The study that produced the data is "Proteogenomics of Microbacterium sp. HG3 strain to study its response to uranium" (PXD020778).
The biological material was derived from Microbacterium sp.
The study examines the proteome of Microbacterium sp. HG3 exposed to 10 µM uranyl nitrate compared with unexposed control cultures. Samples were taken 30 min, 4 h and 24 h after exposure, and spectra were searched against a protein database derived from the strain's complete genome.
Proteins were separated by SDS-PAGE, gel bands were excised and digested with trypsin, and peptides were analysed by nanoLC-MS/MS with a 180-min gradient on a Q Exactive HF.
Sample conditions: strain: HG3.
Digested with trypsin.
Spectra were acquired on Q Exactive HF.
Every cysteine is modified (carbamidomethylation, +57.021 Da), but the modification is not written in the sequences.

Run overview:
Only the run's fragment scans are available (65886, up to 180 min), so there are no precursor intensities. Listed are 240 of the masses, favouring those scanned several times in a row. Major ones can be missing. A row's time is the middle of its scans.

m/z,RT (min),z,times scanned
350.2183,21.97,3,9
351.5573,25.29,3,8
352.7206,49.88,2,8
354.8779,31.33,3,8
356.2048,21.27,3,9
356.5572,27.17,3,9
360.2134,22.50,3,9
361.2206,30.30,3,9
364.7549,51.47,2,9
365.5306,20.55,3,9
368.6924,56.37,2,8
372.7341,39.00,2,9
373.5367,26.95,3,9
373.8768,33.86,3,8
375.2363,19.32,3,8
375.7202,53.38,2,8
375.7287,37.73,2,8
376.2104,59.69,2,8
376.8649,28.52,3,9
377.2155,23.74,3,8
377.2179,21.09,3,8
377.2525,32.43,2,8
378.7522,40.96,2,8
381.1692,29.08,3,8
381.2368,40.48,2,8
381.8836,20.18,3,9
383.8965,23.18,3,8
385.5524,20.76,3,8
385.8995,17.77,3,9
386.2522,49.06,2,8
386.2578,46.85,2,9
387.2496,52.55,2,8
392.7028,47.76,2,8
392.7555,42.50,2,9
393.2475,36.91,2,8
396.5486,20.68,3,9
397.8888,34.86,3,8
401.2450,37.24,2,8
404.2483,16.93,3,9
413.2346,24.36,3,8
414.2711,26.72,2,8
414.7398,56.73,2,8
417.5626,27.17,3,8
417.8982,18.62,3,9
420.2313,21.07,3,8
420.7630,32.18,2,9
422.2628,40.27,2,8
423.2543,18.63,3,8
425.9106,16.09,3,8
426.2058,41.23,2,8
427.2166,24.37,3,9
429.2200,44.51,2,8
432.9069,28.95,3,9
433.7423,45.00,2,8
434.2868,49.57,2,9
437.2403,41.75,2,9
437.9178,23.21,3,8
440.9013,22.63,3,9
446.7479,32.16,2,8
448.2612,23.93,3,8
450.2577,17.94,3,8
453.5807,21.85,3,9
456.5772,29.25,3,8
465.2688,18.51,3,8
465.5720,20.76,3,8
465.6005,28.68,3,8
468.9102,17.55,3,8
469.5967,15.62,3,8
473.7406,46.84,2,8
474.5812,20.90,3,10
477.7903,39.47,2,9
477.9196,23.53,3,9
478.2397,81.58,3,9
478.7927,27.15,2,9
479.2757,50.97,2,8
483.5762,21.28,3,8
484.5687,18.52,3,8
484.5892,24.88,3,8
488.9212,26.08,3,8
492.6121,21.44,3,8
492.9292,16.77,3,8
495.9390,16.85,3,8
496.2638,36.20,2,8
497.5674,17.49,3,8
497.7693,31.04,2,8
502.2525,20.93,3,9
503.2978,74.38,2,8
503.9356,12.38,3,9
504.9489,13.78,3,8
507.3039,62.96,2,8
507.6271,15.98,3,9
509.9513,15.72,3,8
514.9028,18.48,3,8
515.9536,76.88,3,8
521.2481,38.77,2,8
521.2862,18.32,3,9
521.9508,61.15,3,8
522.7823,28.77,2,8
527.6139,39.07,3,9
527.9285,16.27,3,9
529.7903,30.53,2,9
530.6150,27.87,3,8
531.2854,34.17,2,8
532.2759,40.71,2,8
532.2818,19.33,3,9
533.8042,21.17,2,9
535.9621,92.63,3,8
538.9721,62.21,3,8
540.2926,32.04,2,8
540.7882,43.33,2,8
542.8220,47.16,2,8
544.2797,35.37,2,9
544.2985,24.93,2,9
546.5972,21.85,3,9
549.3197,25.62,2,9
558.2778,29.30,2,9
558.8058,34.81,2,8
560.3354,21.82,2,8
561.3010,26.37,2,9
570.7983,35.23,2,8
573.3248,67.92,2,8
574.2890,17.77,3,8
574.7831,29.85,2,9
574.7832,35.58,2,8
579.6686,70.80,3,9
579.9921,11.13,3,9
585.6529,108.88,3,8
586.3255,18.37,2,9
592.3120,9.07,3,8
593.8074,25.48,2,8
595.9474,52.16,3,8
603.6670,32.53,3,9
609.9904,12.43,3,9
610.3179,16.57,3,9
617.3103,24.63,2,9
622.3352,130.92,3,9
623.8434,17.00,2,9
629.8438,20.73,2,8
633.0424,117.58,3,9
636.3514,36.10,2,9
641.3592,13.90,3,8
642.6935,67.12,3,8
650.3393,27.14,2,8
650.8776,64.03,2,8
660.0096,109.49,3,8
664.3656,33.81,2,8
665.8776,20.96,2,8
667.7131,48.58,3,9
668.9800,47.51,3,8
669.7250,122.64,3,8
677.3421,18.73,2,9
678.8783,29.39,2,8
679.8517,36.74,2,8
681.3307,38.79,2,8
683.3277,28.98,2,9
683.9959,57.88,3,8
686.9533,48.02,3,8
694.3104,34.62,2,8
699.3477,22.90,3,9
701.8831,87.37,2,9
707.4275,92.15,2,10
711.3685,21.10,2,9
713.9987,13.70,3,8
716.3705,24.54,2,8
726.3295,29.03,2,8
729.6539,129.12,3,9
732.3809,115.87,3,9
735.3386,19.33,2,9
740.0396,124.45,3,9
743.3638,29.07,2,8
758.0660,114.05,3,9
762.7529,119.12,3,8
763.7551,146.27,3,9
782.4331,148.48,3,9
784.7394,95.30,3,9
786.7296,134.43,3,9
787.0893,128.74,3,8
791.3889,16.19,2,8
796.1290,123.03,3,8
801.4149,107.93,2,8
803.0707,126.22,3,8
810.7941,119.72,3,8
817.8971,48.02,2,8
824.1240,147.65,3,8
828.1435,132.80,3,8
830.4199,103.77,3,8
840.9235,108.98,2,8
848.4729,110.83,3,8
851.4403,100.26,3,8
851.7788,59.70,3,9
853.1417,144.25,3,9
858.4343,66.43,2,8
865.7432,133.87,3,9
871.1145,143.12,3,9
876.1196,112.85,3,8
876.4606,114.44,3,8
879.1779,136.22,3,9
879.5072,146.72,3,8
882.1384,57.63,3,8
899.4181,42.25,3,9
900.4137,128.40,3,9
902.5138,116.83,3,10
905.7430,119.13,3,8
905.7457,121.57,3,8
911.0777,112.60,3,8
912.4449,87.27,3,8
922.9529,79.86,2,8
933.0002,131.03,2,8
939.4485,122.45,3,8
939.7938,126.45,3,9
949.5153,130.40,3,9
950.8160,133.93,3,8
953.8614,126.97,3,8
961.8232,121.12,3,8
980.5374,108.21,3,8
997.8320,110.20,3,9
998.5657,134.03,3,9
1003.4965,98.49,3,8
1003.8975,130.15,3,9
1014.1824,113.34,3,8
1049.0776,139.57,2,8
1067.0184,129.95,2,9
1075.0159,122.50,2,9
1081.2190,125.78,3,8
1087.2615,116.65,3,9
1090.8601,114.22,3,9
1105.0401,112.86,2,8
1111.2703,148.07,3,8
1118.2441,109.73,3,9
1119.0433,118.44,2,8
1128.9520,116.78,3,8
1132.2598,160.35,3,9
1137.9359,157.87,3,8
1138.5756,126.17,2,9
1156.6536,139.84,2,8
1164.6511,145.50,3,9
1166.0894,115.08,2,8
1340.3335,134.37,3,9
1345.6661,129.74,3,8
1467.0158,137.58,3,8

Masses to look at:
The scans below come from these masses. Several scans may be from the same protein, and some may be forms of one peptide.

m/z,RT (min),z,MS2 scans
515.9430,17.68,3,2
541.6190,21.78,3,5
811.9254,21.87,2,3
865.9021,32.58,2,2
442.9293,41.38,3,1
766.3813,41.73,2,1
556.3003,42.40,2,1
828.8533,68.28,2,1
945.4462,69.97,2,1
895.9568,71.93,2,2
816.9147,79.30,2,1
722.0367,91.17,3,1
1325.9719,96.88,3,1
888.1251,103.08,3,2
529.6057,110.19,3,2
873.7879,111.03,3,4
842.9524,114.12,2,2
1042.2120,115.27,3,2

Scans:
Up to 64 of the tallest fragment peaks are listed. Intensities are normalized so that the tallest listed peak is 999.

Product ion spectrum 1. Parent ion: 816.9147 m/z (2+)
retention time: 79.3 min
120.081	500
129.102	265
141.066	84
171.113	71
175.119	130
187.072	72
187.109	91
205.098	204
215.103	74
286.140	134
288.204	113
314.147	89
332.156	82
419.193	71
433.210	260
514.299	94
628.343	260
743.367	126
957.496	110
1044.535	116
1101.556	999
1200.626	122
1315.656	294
Marked peaks:
* 120.081 = immonium F
* 171.113 = int(GI)
* 175.119 = y1
* 187.109 = int(DV-CO)
* 205.098 = b2
* 215.103 = int(DV)
* 286.140 = int(GID)
* 288.204 = y2
* 433.210 = b4
* 514.299 = y4
* 628.343 = y5
* 743.367 = y6
* 957.496 = y8
* 1044.535 = y9
* 1101.556 = y10
* 1200.626 = y11
* 1315.656 = y12
Peptide: FGIDVGSTLDNPELR, near certain, 99%

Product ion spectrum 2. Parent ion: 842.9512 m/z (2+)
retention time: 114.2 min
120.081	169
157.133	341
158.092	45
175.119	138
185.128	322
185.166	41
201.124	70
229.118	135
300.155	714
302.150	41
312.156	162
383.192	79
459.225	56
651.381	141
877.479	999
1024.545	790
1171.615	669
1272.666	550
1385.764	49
Marked peaks:
* 120.081 = immonium F
* 157.133 = a2
* 158.092 = y1-NH3
* 175.119 = y1
* 185.128 = b2
* 201.124 = int(TV)
* 229.118 = int(LD)
* 300.155 = b3
* 651.381 = y5
* 877.479 = y7
* 1024.545 = y8
* 1171.615 = y9
* 1272.666 = y10
* 1385.764 = y11
Peptide: ALDLTFFPELYTVR, near certain, 99%

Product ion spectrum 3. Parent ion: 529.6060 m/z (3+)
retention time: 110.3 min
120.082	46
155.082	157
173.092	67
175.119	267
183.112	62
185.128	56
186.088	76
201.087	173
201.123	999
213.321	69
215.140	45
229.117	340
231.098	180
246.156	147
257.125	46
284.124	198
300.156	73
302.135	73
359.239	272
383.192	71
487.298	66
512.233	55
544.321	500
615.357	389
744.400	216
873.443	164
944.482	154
Marked peaks:
* 155.082 = int(AT-H2O)
* 173.092 = int(AT)
* 175.119 = y1
* 185.128 = int(LA)
* 186.088 = int(GQ)
* 201.087 = int(AE)
* 201.123 = a2
* 229.117 = b2
* 231.098 = int(TE)
* 246.156 = y2
* 257.125 = int(AGQ)
* 284.124 = int(ATE-H2O)
* 300.156 = b3
* 302.135 = int(ATE)
* 359.239 = y3
* 383.192 = b4-H2O
* 487.298 = y4
* 512.233 = b5-H2O
* 544.321 = y5
* 615.357 = y6
* 744.400 = y7
* 873.443 = y8
* 944.482 = y9
Peptide: DLATEIAEEAGQLAR, near certain, 99%

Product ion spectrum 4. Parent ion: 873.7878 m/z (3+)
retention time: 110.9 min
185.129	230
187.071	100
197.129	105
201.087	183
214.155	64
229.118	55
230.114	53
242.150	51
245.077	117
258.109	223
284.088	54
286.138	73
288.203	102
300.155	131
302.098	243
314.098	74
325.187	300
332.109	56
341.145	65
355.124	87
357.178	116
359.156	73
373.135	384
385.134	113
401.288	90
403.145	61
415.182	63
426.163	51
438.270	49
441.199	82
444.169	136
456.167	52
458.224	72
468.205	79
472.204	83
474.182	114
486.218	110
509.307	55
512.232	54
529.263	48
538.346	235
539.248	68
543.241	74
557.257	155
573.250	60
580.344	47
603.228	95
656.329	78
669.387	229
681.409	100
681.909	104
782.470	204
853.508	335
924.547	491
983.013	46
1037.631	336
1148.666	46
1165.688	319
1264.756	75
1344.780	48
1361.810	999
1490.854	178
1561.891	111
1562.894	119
Marked peaks:
* 185.129 = b2
* 187.071 = int(GE)
* 197.129 = int(PV)
* 201.087 = int(EA)
* 214.155 = int(QL-CO)
* 229.118 = int(LD)
* 230.114 = int(SAA)
* 242.150 = int(QL)
* 245.077 = int(DE)
* 258.109 = int(GEA)
* 284.088 = int(DGE-H2O)
* 286.138 = int(LDG)
* 288.203 = y2
* 300.155 = b3
* 302.098 = int(DGE)
* 314.098 = int(DES-H2O)
* 325.187 = int(PVQ)
* 332.109 = int(DES)
* 357.178 = b4
* 359.156 = int(ESAA)
* 373.135 = int(DGEA)
* 401.288 = y3
* 403.145 = int(DESA)
* 415.182 = int(LDGE)
* 438.270 = int(PVQL)
* 458.224 = a5
* 468.205 = b5-H2O
* 486.218 = b5
* 509.307 = int(PVQLA)
* 529.263 = a6
* 538.346 = y4
* 539.248 = b6-H2O
* 557.257 = b6
* 580.344 = int(PVQLAA)
* 656.329 = b7
* 669.387 = y5
* 681.409 = y12^2+
* 681.909 = y12^2+ 13C
* 782.470 = y6
* 853.508 = y7
* 924.547 = y8
* 1037.631 = y9
* 1148.666 = y10-NH3
* 1165.688 = y10
* 1264.756 = y11
* 1344.780 = y12-NH3
* 1361.810 = y12
* 1490.854 = y13
* 1561.891 = y14
* 1562.894 = y14 13C
Peptide: ALDGEAVDESAAEPVQLAALMHLLR, very likely, 95%

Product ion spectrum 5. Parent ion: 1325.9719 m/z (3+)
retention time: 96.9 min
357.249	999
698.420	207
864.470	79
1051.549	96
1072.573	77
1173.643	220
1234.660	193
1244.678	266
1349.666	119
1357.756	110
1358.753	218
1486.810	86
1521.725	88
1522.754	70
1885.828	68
Marked peaks:
* 357.249 = y3
* 698.420 = y6
* 864.470 = b8
* 1072.573 = y9
* 1173.643 = y10
* 1234.660 = b11
* 1244.678 = y11
* 1349.666 = b12
* 1357.756 = y12
* 1358.753 = y12 13C
* 1486.810 = y13
* 1521.725 = b14
* 1885.828 = b17
Peptide: VAEPDRPVWAIDGDGCFQMTNQELATCTINNIPIK isolated at M+2, very likely, 85%

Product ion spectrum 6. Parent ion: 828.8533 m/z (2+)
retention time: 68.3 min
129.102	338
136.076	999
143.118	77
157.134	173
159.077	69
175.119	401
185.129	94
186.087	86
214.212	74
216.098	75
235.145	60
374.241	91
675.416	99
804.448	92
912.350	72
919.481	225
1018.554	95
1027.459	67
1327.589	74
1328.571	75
Marked peaks: no ion series assigned
Peptide: no peptide assigned

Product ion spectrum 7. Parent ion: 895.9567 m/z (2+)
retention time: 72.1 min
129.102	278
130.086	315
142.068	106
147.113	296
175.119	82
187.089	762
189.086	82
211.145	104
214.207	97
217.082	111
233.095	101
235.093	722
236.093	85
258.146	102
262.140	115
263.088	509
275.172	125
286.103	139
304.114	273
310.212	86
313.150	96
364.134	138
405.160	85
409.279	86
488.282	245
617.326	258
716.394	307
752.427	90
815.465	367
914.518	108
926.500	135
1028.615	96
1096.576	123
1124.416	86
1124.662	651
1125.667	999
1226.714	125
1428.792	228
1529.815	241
Marked peaks:
* 129.102 = y1-H2O
* 130.086 = y1-NH3
* 147.113 = y1
* 189.086 = int(TS)
* 211.145 = int(PL)
* 217.082 = int(DT)
* 233.095 = int(MT)
* 235.093 = a2
* 258.146 = y2-NH3
* 263.088 = b2
* 275.172 = y2
* 286.103 = int(TSD-H2O)
* 304.114 = int(TSD)
* 310.212 = int(PLV)
* 364.134 = b3
* 405.160 = int(TSDT)
* 409.279 = int(PLVV)
* 488.282 = y4
* 617.326 = y5
* 716.394 = y6
* 815.465 = y7
* 914.518 = y8
* 1124.662 = y10
Peptide: MMTSDTPLVVVENVQK, near certain, 99%

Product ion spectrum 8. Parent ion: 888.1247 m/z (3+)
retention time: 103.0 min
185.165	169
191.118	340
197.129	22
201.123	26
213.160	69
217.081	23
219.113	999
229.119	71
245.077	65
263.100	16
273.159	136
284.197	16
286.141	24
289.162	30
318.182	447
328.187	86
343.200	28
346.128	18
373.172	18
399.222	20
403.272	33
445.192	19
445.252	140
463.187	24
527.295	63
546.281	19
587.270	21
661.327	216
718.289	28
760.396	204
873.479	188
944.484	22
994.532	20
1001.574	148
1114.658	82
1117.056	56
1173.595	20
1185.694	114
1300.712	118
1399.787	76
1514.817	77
Marked peaks:
* 185.165 = int(VL-CO)
* 191.118 = a2
* 201.123 = int(LD-CO)
* 213.160 = int(VL)
* 217.081 = int(TD)
* 219.113 = b2
* 229.119 = int(LD)
* 245.077 = int(DE)
* 284.197 = int(AVL)
* 286.141 = int(GLD)
* 289.162 = y2
* 318.182 = b3
* 328.187 = int(VLD)
* 373.172 = int(DSGL)
* 399.222 = int(AVLD)
* 445.252 = y4
* 661.327 = y6
* 760.396 = y7
* 873.479 = y8
* 1001.574 = y9
* 1114.658 = y10
* 1185.694 = y11
* 1300.712 = y12
* 1399.787 = y13
* 1514.817 = y14
Peptide: FAVLDETDSGLDVDALKIVSEGVNR, near certain, 99%

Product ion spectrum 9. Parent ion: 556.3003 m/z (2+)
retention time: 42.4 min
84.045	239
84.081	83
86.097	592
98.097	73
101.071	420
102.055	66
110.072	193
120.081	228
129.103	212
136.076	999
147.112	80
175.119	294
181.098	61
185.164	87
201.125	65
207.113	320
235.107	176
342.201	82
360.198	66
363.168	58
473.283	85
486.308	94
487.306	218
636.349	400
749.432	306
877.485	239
Marked peaks:
* 84.045 = immonium Q-NH3
* 86.097 = immonium L/I
* 101.071 = immonium Q
* 136.076 = immonium Y
* 175.119 = y1
* 207.113 = a2
* 235.107 = b2
* 360.198 = y3
* 363.168 = b3
* 473.283 = y4
* 636.349 = y5
* 749.432 = y6
* 877.485 = y7
Peptide: AYQLYLQGR, near certain, 99%

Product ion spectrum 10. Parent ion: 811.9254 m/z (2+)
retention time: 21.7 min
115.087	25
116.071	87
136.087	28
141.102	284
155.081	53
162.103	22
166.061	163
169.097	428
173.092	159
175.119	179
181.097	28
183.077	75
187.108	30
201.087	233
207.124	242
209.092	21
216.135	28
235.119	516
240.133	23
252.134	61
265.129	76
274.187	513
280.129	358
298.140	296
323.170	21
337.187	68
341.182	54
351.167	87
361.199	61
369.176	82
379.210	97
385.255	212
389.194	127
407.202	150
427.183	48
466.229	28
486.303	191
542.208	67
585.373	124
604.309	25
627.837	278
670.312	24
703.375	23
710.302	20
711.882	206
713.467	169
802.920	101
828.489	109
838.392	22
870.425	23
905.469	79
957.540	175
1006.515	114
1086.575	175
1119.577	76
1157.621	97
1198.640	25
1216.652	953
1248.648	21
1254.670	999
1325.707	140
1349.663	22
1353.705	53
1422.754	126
Marked peaks:
* 141.102 = int(AP-CO)
* 169.097 = int(AP)
* 173.092 = a2
* 175.119 = y1
* 183.077 = b2-H2O
* 201.087 = b2
* 240.133 = int(APA)
* 280.129 = b3-H2O
* 298.140 = b3
* 337.187 = int(APAP)
* 341.182 = a4
* 351.167 = b4-H2O
* 369.176 = b4
* 385.255 = y3
* 427.183 = int(PAEE)
* 466.229 = b5
* 486.303 = y4
* 542.208 = int(PAEED)
* 585.373 = y5
* 627.837 = y11^2+
* 703.375 = y13-NH3^2+
* 711.882 = y13^2+
* 713.467 = y6
* 802.920 = prec-H2O^2+
* 828.489 = y7
* 957.540 = y8
* 1086.575 = y9
* 1157.621 = y10
* 1254.670 = y11
* 1325.707 = y12
* 1422.754 = y13
Peptide: EAPAPAEEDKVTPLR, near certain, 99%

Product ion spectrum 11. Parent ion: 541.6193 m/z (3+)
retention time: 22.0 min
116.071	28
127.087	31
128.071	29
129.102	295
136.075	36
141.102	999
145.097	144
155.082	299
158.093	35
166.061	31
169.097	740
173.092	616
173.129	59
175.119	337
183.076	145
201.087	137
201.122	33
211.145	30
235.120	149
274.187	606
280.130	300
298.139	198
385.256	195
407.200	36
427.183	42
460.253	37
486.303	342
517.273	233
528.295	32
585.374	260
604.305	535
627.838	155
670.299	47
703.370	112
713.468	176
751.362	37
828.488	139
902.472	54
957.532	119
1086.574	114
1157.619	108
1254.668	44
The same neutral mass as scan 10, in a different charge state and at about the same time. Shared peaks include that scan's y5, y6, y7, y8, y9, y10, y11 and y11^2+.
Marked peaks:
* 141.102 = int(AP-CO)
* 158.093 = y1-NH3
* 169.097 = int(AP)
* 173.092 = a2
* 173.129 = int(VT-CO)
* 175.119 = y1
* 183.076 = b2-H2O
* 201.087 = b2
* 201.122 = int(VT)
* 211.145 = int(PL)
* 280.130 = b3-H2O
* 298.139 = b3
* 385.256 = y3
* 427.183 = int(PAEE)
* 486.303 = y4
* 585.374 = y5
* 627.838 = y11^2+
* 703.370 = y13-NH3^2+
* 713.468 = y6
* 828.488 = y7
* 957.532 = y8
* 1086.574 = y9
* 1157.619 = y10
* 1254.668 = y11
Peptide: EAPAPAEEDKVTPLR, near certain, 99%

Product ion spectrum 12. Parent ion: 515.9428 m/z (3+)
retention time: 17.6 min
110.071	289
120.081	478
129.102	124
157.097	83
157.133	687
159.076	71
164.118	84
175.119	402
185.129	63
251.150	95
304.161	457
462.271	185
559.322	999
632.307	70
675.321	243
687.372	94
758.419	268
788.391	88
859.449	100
Marked peaks:
* 110.071 = immonium H
* 157.133 = int(LA-CO)
* 159.076 = b2
* 175.119 = y1
* 185.129 = int(LA)
* 251.150 = int(HL)
* 462.271 = y4
* 559.322 = y5
* 675.321 = b6
* 687.372 = y6
* 758.419 = y7
* 788.391 = b7
* 859.449 = b8
Peptide: ASEHLHLAQPSLSR, near certain, 99%

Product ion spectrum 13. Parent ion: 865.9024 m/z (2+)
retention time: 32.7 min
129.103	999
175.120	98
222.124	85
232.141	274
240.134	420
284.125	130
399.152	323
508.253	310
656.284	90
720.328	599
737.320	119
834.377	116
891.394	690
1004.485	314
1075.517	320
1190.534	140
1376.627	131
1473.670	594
Marked peaks:
* 175.120 = y1
* 232.141 = y2
* 240.134 = b2-H2O
* 284.125 = int(EPG)
* 399.152 = int(PGED)
* 508.253 = y4
* 656.284 = b6
* 720.328 = y6
* 737.320 = y14^2+
* 834.377 = y7
* 891.394 = y8
* 1004.485 = y9
* 1075.517 = y10
* 1190.534 = y11
* 1376.627 = y13
* 1473.670 = y14
Peptide: KEPGEDALGNPDFEGR, near certain, 99%

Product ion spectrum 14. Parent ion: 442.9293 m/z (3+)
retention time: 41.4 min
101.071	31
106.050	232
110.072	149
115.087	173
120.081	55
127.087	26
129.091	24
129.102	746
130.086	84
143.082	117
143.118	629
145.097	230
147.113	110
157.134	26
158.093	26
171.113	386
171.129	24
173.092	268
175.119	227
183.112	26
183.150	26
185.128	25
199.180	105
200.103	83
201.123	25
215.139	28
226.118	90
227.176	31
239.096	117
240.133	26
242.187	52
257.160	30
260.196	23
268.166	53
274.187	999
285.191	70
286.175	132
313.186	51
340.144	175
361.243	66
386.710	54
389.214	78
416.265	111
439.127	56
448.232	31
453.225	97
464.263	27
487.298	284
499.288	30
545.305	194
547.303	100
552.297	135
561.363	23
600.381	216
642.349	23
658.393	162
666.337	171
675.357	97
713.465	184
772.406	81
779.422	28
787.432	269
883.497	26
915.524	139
Marked peaks:
* 143.118 = a2
* 158.093 = y1-NH3
* 171.113 = b2
* 175.119 = y1
* 200.103 = int(AAG)
* 257.160 = y2-NH3
* 274.187 = y2
* 313.186 = int(AAGL)
* 389.214 = y3
* 545.305 = y5
* 658.393 = y6
* 787.432 = y7
* 915.524 = y8
Peptide: VAAGLKELGVDVR, near certain, 99%

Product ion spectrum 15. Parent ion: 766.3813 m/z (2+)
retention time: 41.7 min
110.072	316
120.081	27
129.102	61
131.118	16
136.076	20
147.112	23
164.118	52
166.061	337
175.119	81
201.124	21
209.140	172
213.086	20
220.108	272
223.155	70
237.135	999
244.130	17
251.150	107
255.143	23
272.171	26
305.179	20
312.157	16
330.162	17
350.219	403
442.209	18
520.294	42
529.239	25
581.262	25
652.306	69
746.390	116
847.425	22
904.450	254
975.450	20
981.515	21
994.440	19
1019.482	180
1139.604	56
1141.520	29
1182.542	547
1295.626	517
Marked peaks:
* 110.072 = immonium H
* 120.081 = immonium F
* 136.076 = immonium Y
* 175.119 = y1
* 209.140 = a2
* 223.155 = int(HL-CO)
* 237.135 = b2
* 251.150 = int(HL)
* 255.143 = y2-NH3
* 272.171 = y2
* 350.219 = b3
* 529.239 = int(HLYD)
* 746.390 = y6
* 847.425 = y7
* 904.450 = y8
* 1019.482 = y9
* 1182.542 = y10
* 1295.626 = y11
Peptide: VHLYDGTPETFPR, near certain, 99%

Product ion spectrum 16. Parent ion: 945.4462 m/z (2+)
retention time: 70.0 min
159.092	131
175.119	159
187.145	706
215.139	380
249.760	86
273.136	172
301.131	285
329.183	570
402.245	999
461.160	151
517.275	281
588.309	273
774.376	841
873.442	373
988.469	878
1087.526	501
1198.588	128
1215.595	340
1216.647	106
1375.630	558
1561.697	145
Marked peaks:
* 159.092 = immonium W
* 175.119 = y1
* 187.145 = a2
* 215.139 = b2
* 273.136 = int(NW-CO)
* 301.131 = int(NW)
* 329.183 = b3
* 402.245 = y4
* 461.160 = int(NWC)
* 517.275 = y5
* 588.309 = y6
* 774.376 = y8
* 873.442 = y9
* 988.469 = y10
* 1215.595 = y12
* 1375.630 = y13
* 1561.697 = y14
Peptide: TINWCQVDVGEAN(deam)GGIR, near certain, 99%

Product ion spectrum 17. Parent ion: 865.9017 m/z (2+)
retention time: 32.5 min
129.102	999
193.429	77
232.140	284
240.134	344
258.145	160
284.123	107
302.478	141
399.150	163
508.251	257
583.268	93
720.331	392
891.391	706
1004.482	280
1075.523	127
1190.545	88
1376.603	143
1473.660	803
Same precursor as scan 13 and at about the same time. Shared peaks include that scan's y4, y6, y8, y9, y10, y11, y13 and y14.
Marked peaks:
* 232.140 = y2
* 240.134 = b2-H2O
* 258.145 = b2
* 284.123 = int(EPG)
* 399.150 = int(PGED)
* 508.251 = y4
* 583.268 = int(PGEDAL)
* 720.331 = y6
* 891.391 = y8
* 1004.482 = y9
* 1075.523 = y10
* 1190.545 = y11
* 1376.603 = y13
* 1473.660 = y14
Peptide: KEPGEDALGNPDFEGR, near certain, 99%

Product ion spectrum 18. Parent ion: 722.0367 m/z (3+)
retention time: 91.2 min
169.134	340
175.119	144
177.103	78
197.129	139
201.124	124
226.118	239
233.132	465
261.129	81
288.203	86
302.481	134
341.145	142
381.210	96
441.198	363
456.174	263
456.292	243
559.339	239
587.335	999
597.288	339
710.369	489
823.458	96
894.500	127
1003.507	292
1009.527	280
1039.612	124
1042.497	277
Marked peaks:
* 201.124 = y2-NH3
* 226.118 = int(PQ)
* 341.145 = int(PQD)
* 381.210 = y3
* 456.174 = int(PQDD)
* 456.292 = b4
* 559.339 = a5
* 587.335 = b5
* 597.288 = y5
* 710.369 = y6
* 823.458 = y7
* 894.500 = y8
* 1009.527 = y9
* 1042.497 = b9
Peptide: TRVVMPQDDLDAIISEYAK, near certain, 99%

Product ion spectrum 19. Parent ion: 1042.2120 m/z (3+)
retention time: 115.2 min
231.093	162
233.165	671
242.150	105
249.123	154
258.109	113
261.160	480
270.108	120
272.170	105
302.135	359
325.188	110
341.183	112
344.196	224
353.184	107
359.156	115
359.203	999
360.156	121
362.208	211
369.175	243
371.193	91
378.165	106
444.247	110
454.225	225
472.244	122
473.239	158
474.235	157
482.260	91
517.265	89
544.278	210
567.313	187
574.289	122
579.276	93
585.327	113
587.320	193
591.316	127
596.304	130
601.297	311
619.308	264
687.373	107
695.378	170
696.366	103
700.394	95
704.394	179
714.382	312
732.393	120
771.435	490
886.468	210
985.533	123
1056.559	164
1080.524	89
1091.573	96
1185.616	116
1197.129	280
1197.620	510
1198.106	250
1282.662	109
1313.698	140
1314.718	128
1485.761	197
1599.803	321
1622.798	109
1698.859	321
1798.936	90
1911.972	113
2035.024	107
Marked peaks:
* 233.165 = a2
* 242.150 = int(AGL)
* 249.123 = int(FT)
* 258.109 = int(EAG)
* 261.160 = b2
* 270.108 = int(PDG)
* 272.170 = y2
* 302.135 = int(TEA)
* 344.196 = b3-H2O
* 359.156 = int(TEAG)
* 359.203 = y3
* 360.156 = int(FTE-H2O)
* 362.208 = b3
* 369.175 = int(PDGV)
* 371.193 = int(EAGL)
* 378.165 = int(FTE)
* 473.239 = b4-H2O
* 474.235 = y4
* 482.260 = int(PDGVL)
* 544.278 = b5-H2O
* 587.320 = y5
* 591.316 = a6
* 596.304 = int(PDGVLN)
* 601.297 = b6-H2O
* 619.308 = b6
* 700.394 = y6
* 704.394 = a7
* 714.382 = b7-H2O
* 732.393 = b7
* 771.435 = y7
* 886.468 = y8
* 985.533 = y9
* 1056.559 = y10
* 1185.616 = y11
* 1197.129 = y23^2+
* 1313.698 = y12
* 1485.761 = y14
* 1599.803 = y15
* 1698.859 = y16
* 1911.972 = y18
Peptide: LFTEAGLPDGVLNVVNGDKEAVDAILDSPR, near certain, 99%

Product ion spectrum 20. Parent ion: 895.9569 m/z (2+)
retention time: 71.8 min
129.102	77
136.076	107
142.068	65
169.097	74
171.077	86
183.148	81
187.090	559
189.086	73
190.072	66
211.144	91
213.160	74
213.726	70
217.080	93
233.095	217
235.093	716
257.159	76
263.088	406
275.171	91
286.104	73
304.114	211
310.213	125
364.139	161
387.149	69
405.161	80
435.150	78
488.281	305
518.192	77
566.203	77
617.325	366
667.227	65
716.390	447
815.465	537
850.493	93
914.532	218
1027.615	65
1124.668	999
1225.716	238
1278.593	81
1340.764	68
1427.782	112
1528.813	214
The same precursor as scan 7 and at about the same time. The peaks in common include scan 7's b3, y2, y4, y5, y6, y7, y8 and y10.
Marked peaks:
* 129.102 = y1-H2O
* 171.077 = int(TS-H2O)
* 183.148 = int(PL-CO)
* 189.086 = int(TS)
* 211.144 = int(PL)
* 213.160 = int(LV)
* 217.080 = int(DT)
* 233.095 = int(MT)
* 235.093 = a2
* 257.159 = y2-H2O
* 263.088 = b2
* 275.171 = y2
* 286.104 = int(TSD-H2O)
* 304.114 = int(TSD)
* 310.213 = int(PLV)
* 364.139 = b3
* 405.161 = int(TSDT)
* 488.281 = y4
* 566.203 = b5
* 617.325 = y5
* 716.390 = y6
* 815.465 = y7
* 914.532 = y8
* 1027.615 = y9
* 1124.668 = y10
* 1225.716 = y11
* 1340.764 = y12
* 1427.782 = y13
* 1528.813 = y14
Peptide: MMTSDTPLVVVENVQK, near certain, 99%

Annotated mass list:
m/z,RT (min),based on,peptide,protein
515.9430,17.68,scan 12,ASEHLHLAQPSLSR,LysR family transcriptional regulator (A0A4Y4BCC3)
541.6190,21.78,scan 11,EAPAPAEEDKVTPLR,-
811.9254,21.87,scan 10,EAPAPAEEDKVTPLR,-
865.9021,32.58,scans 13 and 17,KEPGEDALGNPDFEGR,-
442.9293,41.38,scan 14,VAAGLKELGVDVR,NAD(P)/FAD-dependent oxidoreductase (A0AAD3ZX27)
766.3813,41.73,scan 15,VHLYDGTPETFPR,-
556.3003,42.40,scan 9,AYQLYLQGR,-
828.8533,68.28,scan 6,unknown,-
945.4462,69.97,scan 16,TINWCQVDVGEAN(deam)GGIR,-
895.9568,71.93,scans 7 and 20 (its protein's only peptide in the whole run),MMTSDTPLVVVENVQK,gluA (rests on one peptide)
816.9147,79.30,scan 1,FGIDVGSTLDNPELR,Sensor-like histidine kinase SenX3 (A0A4Y4B1J4)
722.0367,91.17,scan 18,TRVVMPQDDLDAIISEYAK,-
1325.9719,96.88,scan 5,VAEPDRPVWAIDGDGCFQMTNQELATCTINNIPIK isolated at M+2,-
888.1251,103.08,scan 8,FAVLDETDSGLDVDALKIVSEGVNR,-
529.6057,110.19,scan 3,DLATEIAEEAGQLAR,-
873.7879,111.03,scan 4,ALDGEAVDESAAEPVQLAALMHLLR,-
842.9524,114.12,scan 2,ALDLTFFPELYTVR,kynA
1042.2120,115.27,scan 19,LFTEAGLPDGVLNVVNGDKEAVDAILDSPR,-